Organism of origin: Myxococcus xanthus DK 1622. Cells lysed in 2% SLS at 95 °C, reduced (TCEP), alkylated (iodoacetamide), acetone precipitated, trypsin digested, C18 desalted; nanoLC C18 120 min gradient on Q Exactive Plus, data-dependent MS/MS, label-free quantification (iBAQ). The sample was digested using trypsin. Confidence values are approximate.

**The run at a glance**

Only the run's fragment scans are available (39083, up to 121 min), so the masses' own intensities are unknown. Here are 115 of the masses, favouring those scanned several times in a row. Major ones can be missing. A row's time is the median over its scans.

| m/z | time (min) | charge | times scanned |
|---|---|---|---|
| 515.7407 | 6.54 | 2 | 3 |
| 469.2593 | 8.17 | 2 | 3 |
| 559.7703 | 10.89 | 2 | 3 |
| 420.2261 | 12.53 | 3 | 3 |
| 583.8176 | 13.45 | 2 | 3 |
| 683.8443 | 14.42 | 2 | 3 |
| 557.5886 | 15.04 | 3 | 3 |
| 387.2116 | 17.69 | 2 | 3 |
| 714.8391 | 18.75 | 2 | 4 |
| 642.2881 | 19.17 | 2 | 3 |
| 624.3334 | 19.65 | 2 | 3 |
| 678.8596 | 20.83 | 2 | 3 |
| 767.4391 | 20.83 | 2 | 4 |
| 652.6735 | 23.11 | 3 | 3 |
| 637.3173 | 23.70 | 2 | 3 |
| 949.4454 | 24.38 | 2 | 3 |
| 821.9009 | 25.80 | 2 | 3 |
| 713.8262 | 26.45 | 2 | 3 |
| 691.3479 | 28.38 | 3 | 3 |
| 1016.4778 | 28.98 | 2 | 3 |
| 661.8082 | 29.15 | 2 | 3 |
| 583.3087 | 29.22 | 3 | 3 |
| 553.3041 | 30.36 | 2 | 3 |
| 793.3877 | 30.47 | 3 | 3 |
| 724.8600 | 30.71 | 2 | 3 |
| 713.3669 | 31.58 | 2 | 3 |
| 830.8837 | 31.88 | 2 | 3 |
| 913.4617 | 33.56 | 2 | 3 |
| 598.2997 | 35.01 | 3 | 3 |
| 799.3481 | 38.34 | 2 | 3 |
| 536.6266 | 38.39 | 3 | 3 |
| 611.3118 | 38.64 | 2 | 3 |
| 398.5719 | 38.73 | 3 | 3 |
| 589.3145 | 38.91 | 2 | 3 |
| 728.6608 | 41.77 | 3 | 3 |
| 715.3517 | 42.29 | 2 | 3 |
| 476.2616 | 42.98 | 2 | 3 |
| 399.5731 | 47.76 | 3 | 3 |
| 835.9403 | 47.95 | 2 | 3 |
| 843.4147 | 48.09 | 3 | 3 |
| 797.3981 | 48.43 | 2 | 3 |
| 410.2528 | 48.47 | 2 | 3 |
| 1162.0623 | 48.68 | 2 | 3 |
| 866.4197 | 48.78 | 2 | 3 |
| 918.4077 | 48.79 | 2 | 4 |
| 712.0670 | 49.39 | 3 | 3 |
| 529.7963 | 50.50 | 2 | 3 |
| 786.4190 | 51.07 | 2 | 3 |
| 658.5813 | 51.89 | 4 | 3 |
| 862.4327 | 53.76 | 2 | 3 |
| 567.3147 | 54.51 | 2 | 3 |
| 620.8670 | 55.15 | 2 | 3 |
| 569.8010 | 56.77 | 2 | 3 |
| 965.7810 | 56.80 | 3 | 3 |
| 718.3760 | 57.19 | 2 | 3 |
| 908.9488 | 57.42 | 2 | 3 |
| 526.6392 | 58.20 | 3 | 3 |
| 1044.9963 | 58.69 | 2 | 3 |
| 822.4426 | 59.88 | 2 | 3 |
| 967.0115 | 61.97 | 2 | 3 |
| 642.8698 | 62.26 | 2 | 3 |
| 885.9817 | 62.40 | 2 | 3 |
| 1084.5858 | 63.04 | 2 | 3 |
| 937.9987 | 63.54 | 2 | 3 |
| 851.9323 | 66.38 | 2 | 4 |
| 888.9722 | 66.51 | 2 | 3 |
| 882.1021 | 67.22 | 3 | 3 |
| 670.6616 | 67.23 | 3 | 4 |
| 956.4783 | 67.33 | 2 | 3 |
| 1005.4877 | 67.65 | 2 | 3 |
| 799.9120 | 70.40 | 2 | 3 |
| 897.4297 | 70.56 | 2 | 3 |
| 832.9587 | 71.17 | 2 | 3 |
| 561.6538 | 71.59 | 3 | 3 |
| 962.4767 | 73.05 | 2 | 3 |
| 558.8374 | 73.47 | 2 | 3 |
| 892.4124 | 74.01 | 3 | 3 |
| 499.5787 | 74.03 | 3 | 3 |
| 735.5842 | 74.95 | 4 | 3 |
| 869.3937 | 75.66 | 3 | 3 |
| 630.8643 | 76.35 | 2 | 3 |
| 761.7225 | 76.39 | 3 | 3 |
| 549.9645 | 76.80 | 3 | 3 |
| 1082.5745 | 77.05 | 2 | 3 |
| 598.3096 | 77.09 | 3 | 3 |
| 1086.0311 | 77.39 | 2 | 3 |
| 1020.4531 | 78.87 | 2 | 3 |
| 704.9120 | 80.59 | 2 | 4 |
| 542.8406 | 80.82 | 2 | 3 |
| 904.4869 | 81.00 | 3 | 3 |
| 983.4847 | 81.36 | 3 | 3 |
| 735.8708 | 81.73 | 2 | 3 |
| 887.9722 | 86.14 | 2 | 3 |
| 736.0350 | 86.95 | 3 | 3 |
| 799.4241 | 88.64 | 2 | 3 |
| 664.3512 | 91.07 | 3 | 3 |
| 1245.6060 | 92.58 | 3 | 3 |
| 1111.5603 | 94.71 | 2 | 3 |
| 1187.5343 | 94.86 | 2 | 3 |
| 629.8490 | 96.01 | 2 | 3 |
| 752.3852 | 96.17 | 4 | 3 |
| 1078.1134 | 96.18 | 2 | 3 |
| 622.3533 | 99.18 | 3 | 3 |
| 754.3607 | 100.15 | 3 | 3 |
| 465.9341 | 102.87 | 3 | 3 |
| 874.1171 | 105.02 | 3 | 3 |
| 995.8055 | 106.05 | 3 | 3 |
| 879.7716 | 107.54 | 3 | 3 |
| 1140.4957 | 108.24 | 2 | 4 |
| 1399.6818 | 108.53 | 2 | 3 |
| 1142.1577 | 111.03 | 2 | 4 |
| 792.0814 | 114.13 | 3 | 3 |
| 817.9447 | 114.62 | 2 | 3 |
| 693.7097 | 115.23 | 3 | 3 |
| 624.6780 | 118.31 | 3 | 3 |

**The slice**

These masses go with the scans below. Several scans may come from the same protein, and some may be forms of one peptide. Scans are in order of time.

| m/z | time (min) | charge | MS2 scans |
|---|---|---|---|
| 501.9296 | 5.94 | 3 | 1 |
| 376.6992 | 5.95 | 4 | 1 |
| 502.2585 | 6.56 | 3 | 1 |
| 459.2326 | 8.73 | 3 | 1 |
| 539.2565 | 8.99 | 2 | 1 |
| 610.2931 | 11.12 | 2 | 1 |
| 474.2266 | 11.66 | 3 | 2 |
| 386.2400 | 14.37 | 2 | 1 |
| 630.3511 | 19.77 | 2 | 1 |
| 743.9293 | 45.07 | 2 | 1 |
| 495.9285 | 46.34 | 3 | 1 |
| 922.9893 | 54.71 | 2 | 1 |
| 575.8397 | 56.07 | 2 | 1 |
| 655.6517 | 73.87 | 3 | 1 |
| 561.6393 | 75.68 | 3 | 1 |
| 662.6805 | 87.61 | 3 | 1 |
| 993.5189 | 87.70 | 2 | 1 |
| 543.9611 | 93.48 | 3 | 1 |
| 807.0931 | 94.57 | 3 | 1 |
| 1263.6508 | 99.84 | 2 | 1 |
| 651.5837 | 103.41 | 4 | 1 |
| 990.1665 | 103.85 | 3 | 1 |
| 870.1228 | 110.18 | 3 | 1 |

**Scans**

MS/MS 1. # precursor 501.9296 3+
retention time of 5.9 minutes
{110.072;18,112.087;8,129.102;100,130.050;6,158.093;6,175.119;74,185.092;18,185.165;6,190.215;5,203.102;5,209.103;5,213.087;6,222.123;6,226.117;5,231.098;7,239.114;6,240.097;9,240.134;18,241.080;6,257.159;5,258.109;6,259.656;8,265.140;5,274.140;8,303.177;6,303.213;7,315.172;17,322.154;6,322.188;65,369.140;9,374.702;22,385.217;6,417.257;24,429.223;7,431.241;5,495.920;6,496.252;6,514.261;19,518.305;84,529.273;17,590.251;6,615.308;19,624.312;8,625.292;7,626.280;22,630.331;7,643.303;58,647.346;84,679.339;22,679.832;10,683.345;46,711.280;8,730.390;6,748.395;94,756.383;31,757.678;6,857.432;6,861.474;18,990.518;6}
Annotation: y1 +R at 175.119, y2 +K at 303.213, y3 +N at 417.257, y4 +T at 518.305, y4++ at 259.656, y5 +E at 647.346, y6 +T at 748.395, y6++ at 374.702, y7 +L at 861.474, y7++ at 431.241, y8 +E at 990.518, y10++ +QE at 624.312, b2 +KQ at 257.159, b3 +Q at 385.217, b4 +E at 514.261, b5 +E at 643.303, b5++ at 322.154, b6 +L at 756.383, b7 +T at 857.432, b7++ at 429.223, y1-NH3 at 158.093, y5-H2O++ at 315.172, y6-H2O at 730.390, y10-H2O++ at 615.308, y11-H2O++ at 679.339, y11-NH3++ at 679.832, b2-NH3 at 240.134, b5-H2O at 625.292, b5-NH3 at 626.280, precursor-H2O+++ at 495.920, precursor-NH3+++ at 496.252, int(TE-CO) at 203.102, int(TE-H2O) at 213.087, int(TE) at 231.098, int(QE-H2O) at 240.097, int(QE) at 258.109, R-NH3 immonium at 112.087
Potential peptides:
1) KQQEELTETNKR 99%
Protein: histidine kinase (MXAN_0712, Q1DEE3)

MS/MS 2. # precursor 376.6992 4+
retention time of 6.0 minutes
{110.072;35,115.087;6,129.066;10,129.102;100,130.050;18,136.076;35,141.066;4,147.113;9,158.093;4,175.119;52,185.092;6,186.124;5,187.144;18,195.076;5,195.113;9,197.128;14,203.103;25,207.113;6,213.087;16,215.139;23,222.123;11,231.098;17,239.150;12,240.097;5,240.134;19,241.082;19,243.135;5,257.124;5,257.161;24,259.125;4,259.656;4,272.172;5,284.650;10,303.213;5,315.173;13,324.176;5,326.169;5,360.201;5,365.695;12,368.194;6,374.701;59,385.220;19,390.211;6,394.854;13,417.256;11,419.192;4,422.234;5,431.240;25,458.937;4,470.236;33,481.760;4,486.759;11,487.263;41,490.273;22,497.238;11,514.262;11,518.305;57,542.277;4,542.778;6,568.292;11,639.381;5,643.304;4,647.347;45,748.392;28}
Same neutral mass as scan 1, at another charge and at about the same time. Recurring here: that scan's y2, y3, y4, y4++, y5, y6, y6++ and y7++.
Annotation: y1 +R at 175.119, y2 +K at 303.213, y3 +N at 417.256, y4 +T at 518.305, y4++ at 259.656, y5 +E at 647.347, y5++ at 324.176, y6 +T at 748.392, y6++ at 374.701, y7++ +L at 431.240, b2 +KQ at 257.161, b3 +Q at 385.220, b4 +E at 514.262, b5 +E at 643.304, y1-NH3 at 158.093, y5-H2O++ at 315.173, y6-H2O++ at 365.695, y7-H2O++ at 422.234, y8-H2O++ at 486.759, b2-H2O at 239.150, b2-NH3 at 240.134, b3-NH3 at 368.194, b4-NH3 at 497.238, int(LT-CO) at 187.144, int(LT-H2O) at 197.128, int(TE-CO) at 203.103, int(TE-H2O) at 213.087, int(LT) at 215.139, int(TE) at 231.098, int(EL) at 243.135, int(QQ) at 257.124
Potential peptides:
1) KQQEELTETNKR 99%
Protein: histidine kinase (MXAN_0712, Q1DEE3)

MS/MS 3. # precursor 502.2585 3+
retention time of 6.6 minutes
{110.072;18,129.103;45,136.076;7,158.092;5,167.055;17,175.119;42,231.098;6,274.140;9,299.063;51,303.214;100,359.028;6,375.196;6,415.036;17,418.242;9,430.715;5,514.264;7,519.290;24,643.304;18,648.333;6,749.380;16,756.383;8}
Relative to scan 2, this peptide measures about 0.99 Da heavier. Shared peaks include that scan's b4, b5, y1 and y2. Shifted by that mass, divided by the ion's charge: scan 2's y3 to 418.242, y4 to 519.290, y5 to 648.333, y6 to 749.380, y6++ to 375.196.
Annotation: y1 +R at 175.119, y2 +K at 303.214, y3 +N(deam) at 418.242, y4 +T at 519.290, y5 +E at 648.333, y6 +T at 749.380, y6++ at 375.196, b4 at 514.264, b5 +E at 643.304, b6 +L at 756.383, y1-NH3 at 158.092, int(TE) at 231.098
Potential peptides:
1) KQQEELTETN(deam)KR 99%
Protein: histidine kinase (MXAN_0712, Q1DEE3)

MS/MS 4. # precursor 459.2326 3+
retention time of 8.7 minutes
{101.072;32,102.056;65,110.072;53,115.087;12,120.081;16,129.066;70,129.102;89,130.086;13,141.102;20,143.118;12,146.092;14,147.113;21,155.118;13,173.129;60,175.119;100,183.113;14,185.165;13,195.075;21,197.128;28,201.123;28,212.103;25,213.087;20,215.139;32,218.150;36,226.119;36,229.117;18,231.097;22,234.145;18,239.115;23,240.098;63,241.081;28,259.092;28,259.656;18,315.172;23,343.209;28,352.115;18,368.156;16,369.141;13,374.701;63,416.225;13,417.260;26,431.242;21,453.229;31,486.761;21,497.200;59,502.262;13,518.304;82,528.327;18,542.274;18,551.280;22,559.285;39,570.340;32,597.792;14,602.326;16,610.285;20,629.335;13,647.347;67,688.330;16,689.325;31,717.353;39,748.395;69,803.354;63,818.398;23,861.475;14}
Relative to scan 1, the neutral mass is about 128.09 Da lighter. Recurring here: that scan's y3, y4, y4++, y5, y6, y6++, y7 and y7++.
Annotation: y1 +R at 175.119, y3 +NK at 417.260, y4 +T at 518.304, y4++ at 259.656, y5 +E at 647.347, y6 +T at 748.395, y6++ at 374.701, y7 +L at 861.475, y7++ at 431.242, y5-H2O at 629.335, y5-H2O++ at 315.172, y8-H2O++ at 486.761, y9-H2O++ at 551.280, b2-H2O at 239.115, b2-NH3 at 240.098, b3-H2O at 368.156, b3-NH3 at 369.141, b4-H2O at 497.200, b5-H2O at 610.285, a1 at 101.072, precursor-H2O+++ at 453.229, E immonium at 102.056
Potential peptides:
1) QQEELTETNKR 99%
Protein: histidine kinase (MXAN_0712, Q1DEE3)

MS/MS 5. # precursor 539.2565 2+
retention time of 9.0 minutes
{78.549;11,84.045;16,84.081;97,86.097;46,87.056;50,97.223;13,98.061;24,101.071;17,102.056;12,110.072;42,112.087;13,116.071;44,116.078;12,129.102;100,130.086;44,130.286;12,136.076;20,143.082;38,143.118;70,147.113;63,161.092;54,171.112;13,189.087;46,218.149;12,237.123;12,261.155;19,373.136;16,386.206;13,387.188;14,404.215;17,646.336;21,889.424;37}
Annotation: y1 +K at 147.113, y3 +QE at 404.215, y5 +EL at 646.336, y7 +NE at 889.424, b2 +ST at 189.087, y1-H2O at 129.102, y1-NH3 at 130.086, y3-H2O at 386.206, y3-NH3 at 387.188, a2 at 161.092, int(NEE) at 373.136, E-H2O immonium at 84.045, K-NH3 immonium at 84.081, L/I immonium at 86.097, N immonium at 87.056, Q immonium at 101.071, E immonium at 102.056
Potential peptides:
1) STNEELQEK 99%
Protein: histidine kinase (MXAN_0712, Q1DEE3)

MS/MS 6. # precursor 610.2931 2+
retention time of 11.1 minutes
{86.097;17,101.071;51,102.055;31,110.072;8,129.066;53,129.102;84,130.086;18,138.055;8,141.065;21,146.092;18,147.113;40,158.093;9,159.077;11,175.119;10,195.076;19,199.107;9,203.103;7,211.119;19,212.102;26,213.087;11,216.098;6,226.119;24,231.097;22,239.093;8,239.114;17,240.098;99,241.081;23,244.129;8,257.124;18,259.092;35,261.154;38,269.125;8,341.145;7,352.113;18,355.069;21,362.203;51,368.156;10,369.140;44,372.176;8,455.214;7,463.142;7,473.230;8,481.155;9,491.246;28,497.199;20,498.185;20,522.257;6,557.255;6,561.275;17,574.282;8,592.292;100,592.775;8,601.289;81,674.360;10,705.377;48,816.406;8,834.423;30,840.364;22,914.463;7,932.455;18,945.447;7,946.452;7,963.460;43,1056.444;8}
Relative to scan 4, this peptide measures about 156.10 Da lighter. Moved by the same mass: scan 4's y3 to 261.154 (y2 here), y4 to 362.203 (y3 here), y5 to 491.246 (y4 here), y6 to 592.292 (y5 here), y7 to 705.377 (y6 here).
Annotation: y1 +K at 147.113, y2 +N at 261.154, y3 +T at 362.203, y4 +E at 491.246, y5 +T at 592.292, y6 +L at 705.377, y7 +E at 834.423, y8 +E at 963.460, b2 +QQ at 257.124, y1-H2O at 129.102, y1-NH3 at 130.086, y2-NH3 at 244.129, y4-H2O at 473.230, y5-H2O at 574.282, y7-H2O at 816.406, y8-H2O at 945.447, b2-H2O at 239.114, b2-NH3 at 240.098, b3-H2O at 368.156, b3-NH3 at 369.140, b4-H2O at 497.199, b4-NH3 at 498.185, b7-H2O at 840.364, b9-NH3 at 1056.444, a1 at 101.071, precursor-H2O++ at 601.289, int(TE-CO) at 203.103, int(TE-H2O) at 213.087, int(TN) at 216.098, int(TE) at 231.097, int(EE-H2O) at 241.081, int(EE) at 259.092, int(EEL) at 372.176, L/I immonium at 86.097, E immonium at 102.055, y8-H2O 13C at 946.452
Potential peptides:
1) QQEELTETNK 99%
Protein: histidine kinase (MXAN_0712, Q1DEE3)

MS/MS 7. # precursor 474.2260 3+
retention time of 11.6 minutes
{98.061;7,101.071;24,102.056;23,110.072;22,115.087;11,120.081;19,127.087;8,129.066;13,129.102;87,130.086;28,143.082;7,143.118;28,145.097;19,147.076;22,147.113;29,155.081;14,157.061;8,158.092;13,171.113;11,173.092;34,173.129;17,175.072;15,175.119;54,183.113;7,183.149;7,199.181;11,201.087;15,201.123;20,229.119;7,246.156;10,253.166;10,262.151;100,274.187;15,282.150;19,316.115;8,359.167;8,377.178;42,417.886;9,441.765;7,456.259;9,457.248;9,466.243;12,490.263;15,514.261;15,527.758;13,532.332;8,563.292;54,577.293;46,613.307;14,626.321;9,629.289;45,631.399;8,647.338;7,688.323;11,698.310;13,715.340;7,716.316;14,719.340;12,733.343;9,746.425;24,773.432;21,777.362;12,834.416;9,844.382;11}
Annotation: y1 +R at 175.119, y2 +S at 262.151, y3 +D at 377.178, y4 +L at 490.263, y5 +S at 577.293, b4 at 514.261, b5 +D at 629.289, b6 +S at 716.316, b7 +Q at 844.382, y1-NH3 at 158.092, y3-H2O at 359.167, y6-NH3 at 688.323, b2-NH3 at 253.166, b2-NH3++ at 127.087, b6-H2O at 698.310, Q immonium at 101.071, E immonium at 102.056
Potential peptides:
1) IREDDSQSLDSR 99%
Protein: histidine kinase (MXAN_0712, Q1DEE3)

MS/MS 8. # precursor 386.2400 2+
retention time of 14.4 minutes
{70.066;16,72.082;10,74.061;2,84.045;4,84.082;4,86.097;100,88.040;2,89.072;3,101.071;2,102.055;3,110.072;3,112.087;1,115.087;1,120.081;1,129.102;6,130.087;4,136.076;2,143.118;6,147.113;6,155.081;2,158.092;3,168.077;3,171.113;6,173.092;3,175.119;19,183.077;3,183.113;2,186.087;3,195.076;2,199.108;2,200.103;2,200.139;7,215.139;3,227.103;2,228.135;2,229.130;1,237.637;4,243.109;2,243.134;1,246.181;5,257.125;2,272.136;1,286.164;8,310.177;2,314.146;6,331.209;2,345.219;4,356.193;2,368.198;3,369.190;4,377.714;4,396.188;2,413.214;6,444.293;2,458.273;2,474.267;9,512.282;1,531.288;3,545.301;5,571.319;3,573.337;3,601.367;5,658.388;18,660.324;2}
Annotation: y1 +K at 147.113, y2 +V at 246.181, y6 at 601.367, y7 +G at 658.388, b2 +LG at 171.113, b3 +G at 228.135, b4 +Q at 356.193, y1-H2O at 129.102, y1-NH3 at 130.087, a2 at 143.118, a3 at 200.139, int(GQ-CO) at 158.092, int(GQ) at 186.087, int(QA) at 200.103, int(GGQ) at 243.109, int(GQA) at 257.125, int(GGQA) at 314.146, V immonium at 72.082, Q-NH3 immonium at 84.045, K-NH3 immonium at 84.082, L/I immonium at 86.097, Q immonium at 101.071
Potential peptides:
1) LGGQAVVK 99%
Protein: histidine kinase (MXAN_0712, Q1DEE3)

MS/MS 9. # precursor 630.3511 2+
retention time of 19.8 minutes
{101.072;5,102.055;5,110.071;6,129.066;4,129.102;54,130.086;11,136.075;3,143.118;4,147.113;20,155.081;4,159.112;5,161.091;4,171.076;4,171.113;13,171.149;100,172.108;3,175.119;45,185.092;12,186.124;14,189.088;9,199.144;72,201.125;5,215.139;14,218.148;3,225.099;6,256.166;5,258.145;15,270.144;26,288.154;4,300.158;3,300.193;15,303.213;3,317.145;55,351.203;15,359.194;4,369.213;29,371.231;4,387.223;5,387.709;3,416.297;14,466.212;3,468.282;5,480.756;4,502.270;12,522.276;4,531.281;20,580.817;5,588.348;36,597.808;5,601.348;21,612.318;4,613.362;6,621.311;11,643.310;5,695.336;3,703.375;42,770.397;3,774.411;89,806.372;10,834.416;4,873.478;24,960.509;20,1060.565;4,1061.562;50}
Annotation: y1 +R at 175.119, y2 +K at 303.213, y3 +L at 416.297, y5 +GD at 588.348, y6 +N(deam) at 703.375, y7 +A at 774.411, y7++ at 387.709, y8 +V at 873.478, y9 +S at 960.509, y9++ at 480.756, y10 +T at 1061.562, y10++ at 531.281, y11++ +V at 580.817, b2 +VV at 199.144, b3 +T at 300.193, b4 +S at 387.223, y10-H2O++ at 522.276, b4-H2O at 369.213, b5-H2O at 468.282, a2 at 171.149, int(VA-CO) at 143.118, int(TS-CO) at 161.091, int(TS-H2O) at 171.076, int(VA) at 171.113, int(TS) at 189.088, int(VT) at 201.125, int(SVA) at 258.145, int(VTS-H2O) at 270.144, int(VTS) at 288.154, int(TSVA) at 359.194
Potential peptides:
1) VVTSVAN(deam)GDLKR 99%
Protein: histidine kinase (MXAN_0712, Q1DEE3)

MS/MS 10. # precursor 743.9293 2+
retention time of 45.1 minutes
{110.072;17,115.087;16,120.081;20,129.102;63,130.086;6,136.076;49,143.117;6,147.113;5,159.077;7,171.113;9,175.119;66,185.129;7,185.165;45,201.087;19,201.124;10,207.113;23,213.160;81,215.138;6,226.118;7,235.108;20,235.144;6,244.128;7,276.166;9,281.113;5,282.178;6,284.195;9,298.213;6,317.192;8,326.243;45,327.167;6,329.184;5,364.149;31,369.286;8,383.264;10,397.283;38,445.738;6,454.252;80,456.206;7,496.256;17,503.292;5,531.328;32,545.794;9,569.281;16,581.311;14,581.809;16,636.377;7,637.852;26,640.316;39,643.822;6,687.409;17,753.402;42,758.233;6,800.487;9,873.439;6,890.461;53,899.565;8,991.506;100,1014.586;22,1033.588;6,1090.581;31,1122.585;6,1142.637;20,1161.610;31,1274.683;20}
Annotation: y1 +R at 175.119, y3 +AA at 317.192, y4 +H at 454.252, y5 +D at 569.281, y6 +A at 640.316, y7 +L at 753.402, y8 +H at 890.461, y8++ at 445.738, y9 +T at 991.506, y9++ at 496.256, y10 +V at 1090.581, y10++ at 545.794, y11 +A at 1161.610, y11++ at 581.311, y12 +L at 1274.683, y12++ at 637.852, b2 +VL at 213.160, b3 +L at 326.243, b4 +A at 397.283, y8-NH3 at 873.439, a2 at 185.165, a4 at 369.286, int(AV-CO) at 143.117, int(AV) at 171.113, int(LA) at 185.129, int(VT) at 201.124, int(LAV) at 284.195, int(LLA) at 298.213, H immonium at 110.072, y11++ 13C at 581.809
Potential peptides:
1) VLLAVTHLADHAAR 99%
Protein: histidine kinase (MXAN_0712, Q1DEE3)

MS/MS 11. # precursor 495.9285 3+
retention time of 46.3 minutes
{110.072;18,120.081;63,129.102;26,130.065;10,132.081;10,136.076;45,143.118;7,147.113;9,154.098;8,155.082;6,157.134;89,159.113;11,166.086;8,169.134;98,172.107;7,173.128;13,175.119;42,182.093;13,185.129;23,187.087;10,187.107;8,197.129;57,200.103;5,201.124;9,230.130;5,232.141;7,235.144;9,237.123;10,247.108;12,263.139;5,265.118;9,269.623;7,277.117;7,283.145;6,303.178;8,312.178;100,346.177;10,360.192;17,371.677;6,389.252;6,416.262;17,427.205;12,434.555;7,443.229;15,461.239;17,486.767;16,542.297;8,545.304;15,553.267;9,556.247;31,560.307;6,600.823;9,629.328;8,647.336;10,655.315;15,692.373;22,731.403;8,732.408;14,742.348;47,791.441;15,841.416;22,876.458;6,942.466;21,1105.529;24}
Annotation: y1 +R at 175.119, y2 +H at 312.178, y3 +D at 427.205, y4 +E at 556.247, y5 +V at 655.315, y6 +S at 742.348, y6++ at 371.677, y7 +V at 841.416, y8 +T at 942.466, y9 +Y at 1105.529, y9++ at 553.267, y11+++ +PV at 434.555, b2 +AL at 185.129, y4-H2O++ at 269.623, a2 at 157.134, int(VS-CO) at 159.113, int(PV-CO) at 169.134, int(TV-CO) at 173.128, int(VS) at 187.107, int(PV) at 197.129, int(TV) at 201.124, int(VY-CO) at 235.144, int(YT-CO) at 237.123, int(YT-H2O) at 247.108, int(VY) at 263.139, int(YT) at 265.118, int(PVY) at 360.192, int(PVYT) at 461.239, int(PVYTV) at 560.307, int(PVYTVS) at 647.336, H immonium at 110.072, Y immonium at 136.076
Potential peptides:
1) ALPVYTVSVEDHR 99%
Protein: histidine kinase (MXAN_0712, Q1DEE3)

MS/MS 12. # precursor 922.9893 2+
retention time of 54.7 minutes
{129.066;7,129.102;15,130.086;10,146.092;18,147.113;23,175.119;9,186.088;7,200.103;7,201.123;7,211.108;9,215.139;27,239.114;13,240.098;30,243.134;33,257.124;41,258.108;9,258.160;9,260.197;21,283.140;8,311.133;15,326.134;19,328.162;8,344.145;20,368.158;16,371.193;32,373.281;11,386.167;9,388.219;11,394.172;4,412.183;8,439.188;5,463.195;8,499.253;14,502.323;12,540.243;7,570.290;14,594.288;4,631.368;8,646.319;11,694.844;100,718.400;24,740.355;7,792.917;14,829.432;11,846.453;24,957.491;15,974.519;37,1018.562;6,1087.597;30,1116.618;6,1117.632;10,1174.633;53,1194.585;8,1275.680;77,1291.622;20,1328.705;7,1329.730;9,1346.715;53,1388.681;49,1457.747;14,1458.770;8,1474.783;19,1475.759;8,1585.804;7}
Annotation: y1 +K at 147.113, y2 +L at 260.197, y3 +L at 373.281, y4 +E at 502.323, y5 +E at 631.368, y6 +S at 718.400, y7 +Q at 846.453, y8 +Q at 974.519, y9 +L at 1087.597, y10 +S at 1174.633, y11 +T at 1275.680, y12 +A at 1346.715, y13 +Q at 1474.783, b2 +LE at 243.134, b3 +Q at 371.193, b4 +Q at 499.253, b5 +A at 570.290, y1-H2O at 129.102, y1-NH3 at 130.086, y7-NH3 at 829.432, y8-NH3 at 957.491, y12-H2O at 1328.705, y13-NH3 at 1457.747, y14-NH3 at 1585.804, y14-H2O++ at 792.917, b7-H2O at 740.355, a2 at 215.139, int(QA) at 200.103, int(SL) at 201.123, int(EQ-H2O) at 240.098, int(QQ) at 257.124, int(EQ) at 258.108, int(QQA) at 328.162, int(EQQ-H2O) at 368.158, int(EQQ) at 386.167
Potential peptides:
1) LEQQATSLQQSEELLK 90%
Protein: histidine kinase (MXAN_0712, Q1DEE3)

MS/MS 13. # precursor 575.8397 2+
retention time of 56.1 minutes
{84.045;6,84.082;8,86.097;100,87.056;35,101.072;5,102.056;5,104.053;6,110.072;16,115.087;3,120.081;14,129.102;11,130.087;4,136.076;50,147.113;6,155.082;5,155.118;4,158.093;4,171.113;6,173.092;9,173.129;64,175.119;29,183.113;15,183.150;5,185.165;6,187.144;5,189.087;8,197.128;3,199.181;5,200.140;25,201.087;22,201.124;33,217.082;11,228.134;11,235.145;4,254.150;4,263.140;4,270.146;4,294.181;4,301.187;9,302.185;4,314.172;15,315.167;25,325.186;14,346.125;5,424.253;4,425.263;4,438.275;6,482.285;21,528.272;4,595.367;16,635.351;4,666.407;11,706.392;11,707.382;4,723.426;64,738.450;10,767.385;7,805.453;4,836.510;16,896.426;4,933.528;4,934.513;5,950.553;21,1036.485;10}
Annotation: y1 +R at 175.119, y3 +HL at 425.263, y4 +G at 482.285, y5 +I at 595.367, y6 +A at 666.407, y7 +G at 723.426, y8 +L at 836.510, y9 +N at 950.553, b2 +SL at 201.124, b3 +N at 315.167, y1-NH3 at 158.093, y9-NH3 at 933.528, b2-H2O at 183.113, a2 at 173.129, int(LG) at 171.113, int(LN-CO) at 200.140, int(LN) at 228.134, L/I immonium at 86.097, N immonium at 87.056, H immonium at 110.072
Potential peptides:
1) SLNLGAIGHLR 99%
Protein: histidine kinase (MXAN_0712, Q1DEE3)

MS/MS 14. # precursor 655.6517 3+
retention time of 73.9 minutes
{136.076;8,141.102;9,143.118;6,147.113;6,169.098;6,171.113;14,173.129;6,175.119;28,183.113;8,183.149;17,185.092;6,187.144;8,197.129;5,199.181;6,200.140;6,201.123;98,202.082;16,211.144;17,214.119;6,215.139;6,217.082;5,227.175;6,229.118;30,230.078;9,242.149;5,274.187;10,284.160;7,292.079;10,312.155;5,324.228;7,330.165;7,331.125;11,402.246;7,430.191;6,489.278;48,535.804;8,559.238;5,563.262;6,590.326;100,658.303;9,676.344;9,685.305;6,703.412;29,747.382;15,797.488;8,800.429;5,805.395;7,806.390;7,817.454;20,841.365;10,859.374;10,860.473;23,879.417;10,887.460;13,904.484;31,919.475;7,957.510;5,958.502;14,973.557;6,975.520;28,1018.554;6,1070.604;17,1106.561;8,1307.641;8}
Annotation: y1 +R at 175.119, y2 +V at 274.187, y3 +Q at 402.246, y4 +S at 489.278, y5 +T at 590.326, y6 +L at 703.412, y7 +N at 817.454, y8 +S at 904.484, y9 +A at 975.520, y10 +M at 1106.561, y12 +NS at 1307.641, b2 +DL at 229.118, b3 +T at 330.165, b5 +DN at 559.238, b6 +V at 658.303, b8 +NS at 859.374, y7-NH3 at 800.429, y8-NH3 at 887.460, y9-H2O at 957.510, y9-NH3 at 958.502, b3-H2O at 312.155, b8-H2O at 841.365, a2 at 201.123, int(LT-CO) at 187.144, int(LT-H2O) at 197.129, int(NS) at 202.082, int(NV) at 214.119, int(LT) at 215.139, int(TD) at 217.082, int(DN) at 230.078, int(TDN) at 331.125, int(TDNV) at 430.191
Potential peptides:
1) DLTDNVNSMASNLTSQVR 99%
Protein: histidine kinase (MXAN_0712, Q1DEE3)

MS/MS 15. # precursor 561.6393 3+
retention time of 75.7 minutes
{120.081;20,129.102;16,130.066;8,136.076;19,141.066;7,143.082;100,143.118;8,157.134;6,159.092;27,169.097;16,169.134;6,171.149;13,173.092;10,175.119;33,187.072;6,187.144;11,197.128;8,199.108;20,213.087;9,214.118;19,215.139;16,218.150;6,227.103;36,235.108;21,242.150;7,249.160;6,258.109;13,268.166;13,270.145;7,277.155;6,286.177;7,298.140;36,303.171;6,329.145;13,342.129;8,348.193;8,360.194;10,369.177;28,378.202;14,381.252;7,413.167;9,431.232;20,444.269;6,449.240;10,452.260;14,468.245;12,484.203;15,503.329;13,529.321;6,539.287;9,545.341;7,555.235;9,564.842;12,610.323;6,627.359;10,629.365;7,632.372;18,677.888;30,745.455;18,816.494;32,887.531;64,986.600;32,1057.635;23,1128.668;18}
Annotation: y1 +R at 175.119, y4 +SLK at 503.329, y5 +E at 632.372, y6 +L at 745.455, y7 +A at 816.494, y8 +A at 887.531, y8++ at 444.269, y9 +V at 986.600, y10 +A at 1057.635, y10++ at 529.321, y11 +A at 1128.668, y11++ at 564.842, y12++ +E at 629.365, y13++ +P at 677.888, b2 +AA at 143.082, b3 +A at 214.118, b4 +D at 329.145, int(AD) at 187.072, int(PE-CO) at 199.108, int(DP) at 213.087, int(PE) at 227.103, int(AAV) at 242.150, int(AAD) at 258.109, int(PEA) at 298.140, int(DPE) at 342.129, int(PEAA) at 369.177, int(ADPE) at 413.167, int(PEAAV) at 468.245
Potential peptides:
1) AAADPEAAVAALESLKR 99%
Protein: histidine kinase (MXAN_0712, Q1DEE3)

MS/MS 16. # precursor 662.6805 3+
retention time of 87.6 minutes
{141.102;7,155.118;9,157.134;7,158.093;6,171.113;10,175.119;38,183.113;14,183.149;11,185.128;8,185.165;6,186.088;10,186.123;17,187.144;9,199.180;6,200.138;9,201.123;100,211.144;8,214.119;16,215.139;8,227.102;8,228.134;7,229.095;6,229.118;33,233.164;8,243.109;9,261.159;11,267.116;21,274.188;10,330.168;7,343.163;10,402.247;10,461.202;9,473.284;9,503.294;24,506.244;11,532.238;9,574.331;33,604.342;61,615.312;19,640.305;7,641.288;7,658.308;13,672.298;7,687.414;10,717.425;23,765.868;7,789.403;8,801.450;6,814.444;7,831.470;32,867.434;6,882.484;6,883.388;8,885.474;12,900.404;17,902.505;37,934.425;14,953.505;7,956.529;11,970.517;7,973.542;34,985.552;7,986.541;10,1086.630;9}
Annotation: y1 +R at 175.119, y2 +V at 274.188, y3 +Q at 402.247, y4 +T at 503.294, y5 +T at 604.342, y6 +L at 717.425, y7 +N at 831.470, y8 +A at 902.505, y9 +A at 973.542, y10 +L at 1086.630, b2 +DL at 229.118, b3 +T at 330.168, b6 +DNV at 658.308, b8 +NQ at 900.404, y1-NH3 at 158.093, y7-NH3 at 814.444, y8-NH3 at 885.474, b8-NH3 at 883.388, a2 at 201.123, int(LA-CO) at 157.134, int(LA) at 185.128, int(AN) at 186.088, int(NV-CO) at 186.123, int(LT-CO) at 187.144, int(NL-CO) at 200.138, int(NV) at 214.119, int(LT) at 215.139, int(NL) at 228.134, int(NQ) at 243.109
Potential peptides:
1) DLTDNVNQLAANLTTQVR 99%
Protein: histidine kinase (MXAN_0712, Q1DEE3)

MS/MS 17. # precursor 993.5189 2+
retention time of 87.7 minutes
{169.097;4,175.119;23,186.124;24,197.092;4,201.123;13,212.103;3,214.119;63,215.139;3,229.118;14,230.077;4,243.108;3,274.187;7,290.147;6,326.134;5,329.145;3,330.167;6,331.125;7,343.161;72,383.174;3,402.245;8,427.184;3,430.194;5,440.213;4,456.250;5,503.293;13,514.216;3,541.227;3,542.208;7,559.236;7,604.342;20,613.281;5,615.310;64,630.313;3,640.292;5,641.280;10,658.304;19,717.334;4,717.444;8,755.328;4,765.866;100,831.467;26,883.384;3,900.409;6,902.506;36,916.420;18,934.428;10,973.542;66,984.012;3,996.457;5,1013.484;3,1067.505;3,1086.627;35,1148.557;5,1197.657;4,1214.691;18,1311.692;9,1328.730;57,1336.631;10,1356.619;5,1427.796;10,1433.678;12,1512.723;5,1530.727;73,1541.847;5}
Same neutral mass as scan 16, in a different charge state and at about the same time. The peaks in common include that scan's y2, y3, y4, y5, y7, y8, y9 and y10.
Annotation: y1 +R at 175.119, y2 +V at 274.187, y3 +Q at 402.245, y4 +T at 503.293, y5 +T at 604.342, y7 +NL at 831.467, y8 +A at 902.506, y9 +A at 973.542, y10 +L at 1086.627, y11 +Q at 1214.691, y12 +N at 1328.730, y13 +V at 1427.796, y14 +N at 1541.847, b2 +DL at 229.118, b3 +T at 330.167, b5 +DN at 559.236, b6 +V at 658.304, b8 +NQ at 900.409, b9 +L at 1013.484, y11-NH3 at 1197.657, y12-NH3 at 1311.692, b4-H2O at 427.184, b5-H2O at 541.227, b5-NH3 at 542.208, b6-H2O at 640.292, b6-NH3 at 641.280, b8-NH3 at 883.384, b9-NH3 at 996.457, b10-NH3 at 1067.505, a2 at 201.123, a6 at 630.313, int(LT) at 215.139, int(DN) at 230.077, int(NQ) at 243.108, int(DNV) at 329.145, int(TDN) at 331.125, int(TDNV) at 430.194
Potential peptides:
1) DLTDNVNQLAANLTTQVR 99%
Protein: histidine kinase (MXAN_0712, Q1DEE3)
Apparently also in the isolation window: NVEIPPGMTIGFDPVEDR, charge 2, m/z 993.48; its peaks: b2 at 214.119, y2 at 290.147, b3 at 343.161, y5 at 615.310, y8 at 934.428, y10 at 1148.557, y13 at 1433.678, y14 at 1530.727

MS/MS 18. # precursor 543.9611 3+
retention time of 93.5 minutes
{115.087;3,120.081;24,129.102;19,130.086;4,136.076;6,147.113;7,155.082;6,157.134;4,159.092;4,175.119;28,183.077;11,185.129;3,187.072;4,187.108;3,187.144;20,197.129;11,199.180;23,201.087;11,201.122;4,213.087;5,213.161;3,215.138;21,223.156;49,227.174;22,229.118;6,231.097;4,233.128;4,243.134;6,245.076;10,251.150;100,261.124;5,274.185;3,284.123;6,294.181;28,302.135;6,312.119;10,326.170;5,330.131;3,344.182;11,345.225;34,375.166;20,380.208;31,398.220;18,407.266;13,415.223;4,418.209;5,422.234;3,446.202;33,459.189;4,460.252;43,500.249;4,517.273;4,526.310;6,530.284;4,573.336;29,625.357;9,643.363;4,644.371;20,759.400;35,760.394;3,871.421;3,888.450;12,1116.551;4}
Annotation: y1 +R at 175.119, y2 +V at 274.185, y3 +A at 345.225, y4 +D at 460.252, y5 +L at 573.336, y6 +A at 644.371, y7 +D at 759.400, y7++ at 380.208, y8 +E at 888.450, y10 +EV at 1116.551, b2 +LL at 227.174, b6 at 643.363, y8-NH3 at 871.421, b6-H2O at 625.357, a2 at 199.180
Potential peptides:
1) LLVSTEVEDALDAVR 99%
Protein: histidine kinase (MXAN_0712, Q1DEE3)

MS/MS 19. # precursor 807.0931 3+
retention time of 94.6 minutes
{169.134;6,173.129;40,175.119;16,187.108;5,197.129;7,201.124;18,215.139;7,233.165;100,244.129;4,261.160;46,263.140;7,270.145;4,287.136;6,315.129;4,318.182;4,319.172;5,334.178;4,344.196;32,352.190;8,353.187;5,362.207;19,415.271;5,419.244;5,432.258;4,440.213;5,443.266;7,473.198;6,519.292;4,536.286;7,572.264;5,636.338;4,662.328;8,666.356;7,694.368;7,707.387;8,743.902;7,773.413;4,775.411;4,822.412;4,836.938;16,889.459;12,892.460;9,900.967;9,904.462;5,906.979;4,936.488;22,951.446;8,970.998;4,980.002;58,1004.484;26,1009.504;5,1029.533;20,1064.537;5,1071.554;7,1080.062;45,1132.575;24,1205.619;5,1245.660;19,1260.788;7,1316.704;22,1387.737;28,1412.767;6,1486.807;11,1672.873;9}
Annotation: y1 +R at 175.119, y3 +MI at 419.244, y5 +NE at 662.328, y6 +I at 775.411, y7 +N at 889.459, y8 +D at 1004.484, y9 +K at 1132.575, y10 +L at 1245.660, y11 +A at 1316.704, y12 +A at 1387.737, y12++ at 694.368, y13 +V at 1486.807, y13++ at 743.902, y15 +GE at 1672.873, y15++ at 836.938, y16++ +Q at 900.967, y18++ +SA at 980.002, y19++ +V at 1029.533, y20++ +T at 1080.062, b2 +FI at 261.160, b3 +T at 362.207, b18++ at 936.488, y16-NH3++ at 892.460, y18-H2O++ at 970.998, y20-NH3++ at 1071.554, b3-H2O at 344.196, b4-H2O at 443.266, a2 at 233.165, int(TV-CO) at 173.129, int(VS) at 187.108, int(IT-H2O) at 197.129, int(TV) at 201.124, int(IT) at 215.139, int(KD) at 244.129, int(SAQ) at 287.136, int(QGE) at 315.129
Potential peptides:
1) FITVSAQGEVAALKDNINEMIR 99%
Protein: histidine kinase (MXAN_0712, Q1DEE3)

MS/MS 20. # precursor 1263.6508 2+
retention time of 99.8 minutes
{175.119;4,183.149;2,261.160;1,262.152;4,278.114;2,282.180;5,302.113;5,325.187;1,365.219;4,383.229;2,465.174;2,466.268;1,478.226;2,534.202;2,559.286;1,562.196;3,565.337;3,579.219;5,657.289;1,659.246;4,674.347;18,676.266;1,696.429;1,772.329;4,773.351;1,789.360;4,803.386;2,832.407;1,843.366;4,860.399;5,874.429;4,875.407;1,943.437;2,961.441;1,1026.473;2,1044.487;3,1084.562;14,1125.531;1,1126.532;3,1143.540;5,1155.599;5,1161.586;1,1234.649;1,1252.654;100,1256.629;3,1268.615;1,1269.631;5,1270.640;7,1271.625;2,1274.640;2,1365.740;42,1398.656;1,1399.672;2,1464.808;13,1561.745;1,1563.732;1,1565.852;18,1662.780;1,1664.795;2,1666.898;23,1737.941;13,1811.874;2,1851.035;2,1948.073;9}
Annotation: y1 +R at 175.119, y2 +S at 262.152, y4 +SE at 478.226, y6 +PV at 674.347, y7 +E at 803.386, y8 +A at 874.429, y10 +PI at 1084.562, y11 +A at 1155.599, y12 +P at 1252.654, y13 +L at 1365.740, y14 +V at 1464.808, y15 +T at 1565.852, y16 +T at 1666.898, y17 +A at 1737.941, y18 +L at 1851.035, y19 +P at 1948.073, b2 +WD at 302.113, b3 +Y at 465.174, b4 +N at 579.219, b5 +P at 676.266, b6 +L at 789.360, b7 +A at 860.399, b8 +T at 961.441, b11 +TVL at 1274.640, y5-H2O at 559.286, y12-H2O at 1234.649, b4-NH3 at 562.196, b5-NH3 at 659.246, b6-NH3 at 772.329, b7-NH3 at 843.366, b8-H2O at 943.437, b9-H2O at 1044.487, b10-H2O at 1143.540, b11-H2O at 1256.629, int(YN) at 278.114, int(PLA) at 282.180, int(NPL) at 325.187, int(PLAT) at 383.229
Potential peptides:
1) WDYNPLATTVLPAPIAEPVSESR 99%
Protein: histidine kinase (MXAN_0712, Q1DEE3)

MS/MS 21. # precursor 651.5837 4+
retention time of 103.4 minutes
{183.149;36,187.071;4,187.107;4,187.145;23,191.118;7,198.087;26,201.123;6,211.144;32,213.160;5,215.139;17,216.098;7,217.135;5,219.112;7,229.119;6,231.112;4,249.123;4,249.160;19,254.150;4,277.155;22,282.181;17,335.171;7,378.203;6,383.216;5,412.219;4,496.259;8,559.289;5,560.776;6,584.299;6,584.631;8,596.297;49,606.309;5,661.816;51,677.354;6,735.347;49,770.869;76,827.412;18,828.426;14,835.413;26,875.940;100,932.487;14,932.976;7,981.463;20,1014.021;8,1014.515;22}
Annotation: y3 +HAR at 383.216, y7 at 835.413, y8++ +R at 496.259, y9++ +E at 560.776, y10++ +A at 596.297, y11++ +M at 661.816, y12++ +F at 735.347, y13++ +A at 770.869, y14++ +L at 827.412, y15++ +P at 875.940, y15+++ at 584.299, y16++ +L at 932.487, y17++ +Y at 1014.021, b3 +GSA at 216.098, b3-H2O at 198.087, b6-H2O at 559.289, int(LP-CO) at 183.149, int(TL-CO) at 187.145, int(AF-CO) at 191.118, int(LP) at 211.144, int(TL) at 215.139, int(AF) at 219.112, int(FT-H2O) at 231.112, int(FT) at 249.123, int(LY-CO) at 249.160, int(LY) at 277.155, int(PLA) at 282.181, int(TLY) at 378.203, y15+++ 13C at 584.631
Potential peptides:
1) GSAFTLYLPLAFMAERPPEEHAR 99%
Protein: histidine kinase (MXAN_0712, Q1DEE3)

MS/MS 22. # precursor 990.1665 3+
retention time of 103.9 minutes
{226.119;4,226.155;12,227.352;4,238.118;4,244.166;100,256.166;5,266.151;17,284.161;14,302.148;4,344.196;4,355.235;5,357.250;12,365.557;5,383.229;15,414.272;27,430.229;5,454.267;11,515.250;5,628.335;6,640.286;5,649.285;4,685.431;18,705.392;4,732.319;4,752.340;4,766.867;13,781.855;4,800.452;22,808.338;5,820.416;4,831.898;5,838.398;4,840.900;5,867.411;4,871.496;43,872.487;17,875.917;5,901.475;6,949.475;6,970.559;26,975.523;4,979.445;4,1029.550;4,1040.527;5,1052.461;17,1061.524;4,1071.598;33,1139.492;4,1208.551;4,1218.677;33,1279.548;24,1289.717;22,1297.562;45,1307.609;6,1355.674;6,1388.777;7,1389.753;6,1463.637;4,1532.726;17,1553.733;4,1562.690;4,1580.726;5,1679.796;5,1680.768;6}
Annotation: y2 +PK at 244.166, y3 +I at 357.250, y4 +G at 414.272, y7 +TGI at 685.431, y8 +D at 800.452, y9 +A at 871.496, y10 +V at 970.559, y11 +T at 1071.598, y12 +F at 1218.677, y13 +A at 1289.717, y14 +V at 1388.777, b8 at 808.338, b10 +ML at 1052.461, b11 +S at 1139.492, b13 +SA at 1297.562, b13++ at 649.285, b16 +PSV at 1580.726, b17 +V at 1679.796, b18++ +A at 875.917, y2-H2O at 226.155, b13-H2O at 1279.548, b13-H2O++ at 640.286, b15-H2O at 1463.637, b15-H2O++ at 732.319, b16-H2O at 1562.690, b16-H2O++ at 781.855, int(PSV-H2O) at 266.151, int(PSV) at 284.161, int(PSVV) at 383.229, int(PSVVA) at 454.267
Potential peptides:
1) GGWSPDHAMLSSAPSVVAFTVADTGIGIPK 99%
Protein: histidine kinase (MXAN_0712, Q1DEE3)

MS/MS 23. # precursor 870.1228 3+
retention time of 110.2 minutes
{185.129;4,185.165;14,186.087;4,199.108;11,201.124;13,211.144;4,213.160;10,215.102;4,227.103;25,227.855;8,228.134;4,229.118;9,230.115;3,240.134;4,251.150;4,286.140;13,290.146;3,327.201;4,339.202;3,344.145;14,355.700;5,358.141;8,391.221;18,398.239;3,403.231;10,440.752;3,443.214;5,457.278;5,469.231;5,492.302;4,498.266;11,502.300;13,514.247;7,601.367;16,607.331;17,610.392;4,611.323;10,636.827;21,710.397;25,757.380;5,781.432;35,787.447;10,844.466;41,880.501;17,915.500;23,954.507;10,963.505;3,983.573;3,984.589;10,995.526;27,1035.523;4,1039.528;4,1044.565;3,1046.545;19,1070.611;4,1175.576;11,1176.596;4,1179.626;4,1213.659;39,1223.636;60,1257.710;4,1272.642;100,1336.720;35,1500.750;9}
Annotation: y2 +DR at 290.146, y3 +L at 403.231, y4 +V at 502.300, y5 +V at 601.367, y6 +W at 787.447, y7 +G at 844.466, y8 +A at 915.500, y9 +M at 1046.545, y10 +E at 1175.576, y11 +P at 1272.642, y11++ at 636.827, y13 +DL at 1500.750, b6 at 611.323, b7 +V at 710.397, b7++ at 355.700, b8 +A at 781.432, b8++ at 391.221, b9 +V at 880.501, b9++ at 440.752, b10 +D at 995.526, b10++ at 498.266, b12 +LD at 1223.636, b13 +L at 1336.720, int(VL-CO) at 185.165, int(PE-CO) at 199.108, int(DL-CO) at 201.124, int(LP) at 211.144, int(VL) at 213.160, int(VD) at 215.102, int(PE) at 227.103, int(DL) at 229.118, int(PAA) at 240.134, int(AVD) at 286.140, int(PAAV) at 339.202, int(DLD) at 344.145, int(PEM) at 358.141, int(VDLD) at 443.214
Potential peptides:
1) NTRPAAVAVDLDLPEMAGWVVLDR 99%
Protein: histidine kinase (MXAN_0712, Q1DEE3)

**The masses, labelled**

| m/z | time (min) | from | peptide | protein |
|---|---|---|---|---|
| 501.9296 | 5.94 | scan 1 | KQQEELTETNKR | histidine kinase (Q1DEE3) |
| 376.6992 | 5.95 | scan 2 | KQQEELTETNKR | histidine kinase (Q1DEE3) |
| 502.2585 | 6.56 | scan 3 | KQQEELTETN(deam)KR | histidine kinase (Q1DEE3) |
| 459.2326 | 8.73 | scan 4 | QQEELTETNKR | histidine kinase (Q1DEE3) |
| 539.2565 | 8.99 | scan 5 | STNEELQEK | histidine kinase (Q1DEE3) |
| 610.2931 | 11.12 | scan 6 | QQEELTETNK | histidine kinase (Q1DEE3) |
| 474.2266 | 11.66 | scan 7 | IREDDSQSLDSR | histidine kinase (Q1DEE3) |
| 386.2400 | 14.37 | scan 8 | LGGQAVVK | histidine kinase (Q1DEE3) |
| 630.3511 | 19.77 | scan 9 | VVTSVAN(deam)GDLKR | histidine kinase (Q1DEE3) |
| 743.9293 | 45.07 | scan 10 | VLLAVTHLADHAAR | histidine kinase (Q1DEE3) |
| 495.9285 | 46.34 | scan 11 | ALPVYTVSVEDHR | histidine kinase (Q1DEE3) |
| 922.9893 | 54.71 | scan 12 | LEQQATSLQQSEELLK | histidine kinase (Q1DEE3) |
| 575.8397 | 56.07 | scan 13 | SLNLGAIGHLR | histidine kinase (Q1DEE3) |
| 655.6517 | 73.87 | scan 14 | DLTDNVNSMASNLTSQVR | histidine kinase (Q1DEE3) |
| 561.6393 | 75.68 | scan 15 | AAADPEAAVAALESLKR | histidine kinase (Q1DEE3) |
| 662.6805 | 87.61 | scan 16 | DLTDNVNQLAANLTTQVR | histidine kinase (Q1DEE3) |
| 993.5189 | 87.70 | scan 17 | DLTDNVNQLAANLTTQVR | histidine kinase (Q1DEE3) |
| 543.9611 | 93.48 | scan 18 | LLVSTEVEDALDAVR | histidine kinase (Q1DEE3) |
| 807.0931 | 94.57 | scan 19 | FITVSAQGEVAALKDNINEMIR | histidine kinase (Q1DEE3) |
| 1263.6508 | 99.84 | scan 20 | WDYNPLATTVLPAPIAEPVSESR | histidine kinase (Q1DEE3) |
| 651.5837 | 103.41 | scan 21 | GSAFTLYLPLAFMAERPPEEHAR | histidine kinase (Q1DEE3) |
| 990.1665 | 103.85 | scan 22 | GGWSPDHAMLSSAPSVVAFTVADTGIGIPK | histidine kinase (Q1DEE3) |
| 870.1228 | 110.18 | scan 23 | NTRPAAVAVDLDLPEMAGWVVLDR | histidine kinase (Q1DEE3) |

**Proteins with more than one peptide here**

- Scans 1, 2, 3, 4, 5, 6, 7, 8, 9, 10, 11, 12, 13, 14, 15, 16, 17, 18, 19, 20, 21, 22 and 23: 20 peptides of histidine kinase (MXAN_0712, Q1DEE3). These scans cover residues 21-32, 296-313, 741-748, 870-881, 940-957, 974-995, 1188-1215, 1223-1231, 1418-1447, 1498-1543, 1565-1578, 1590-1628, 1637-1649 and 1652-1679 of its 1967 residues.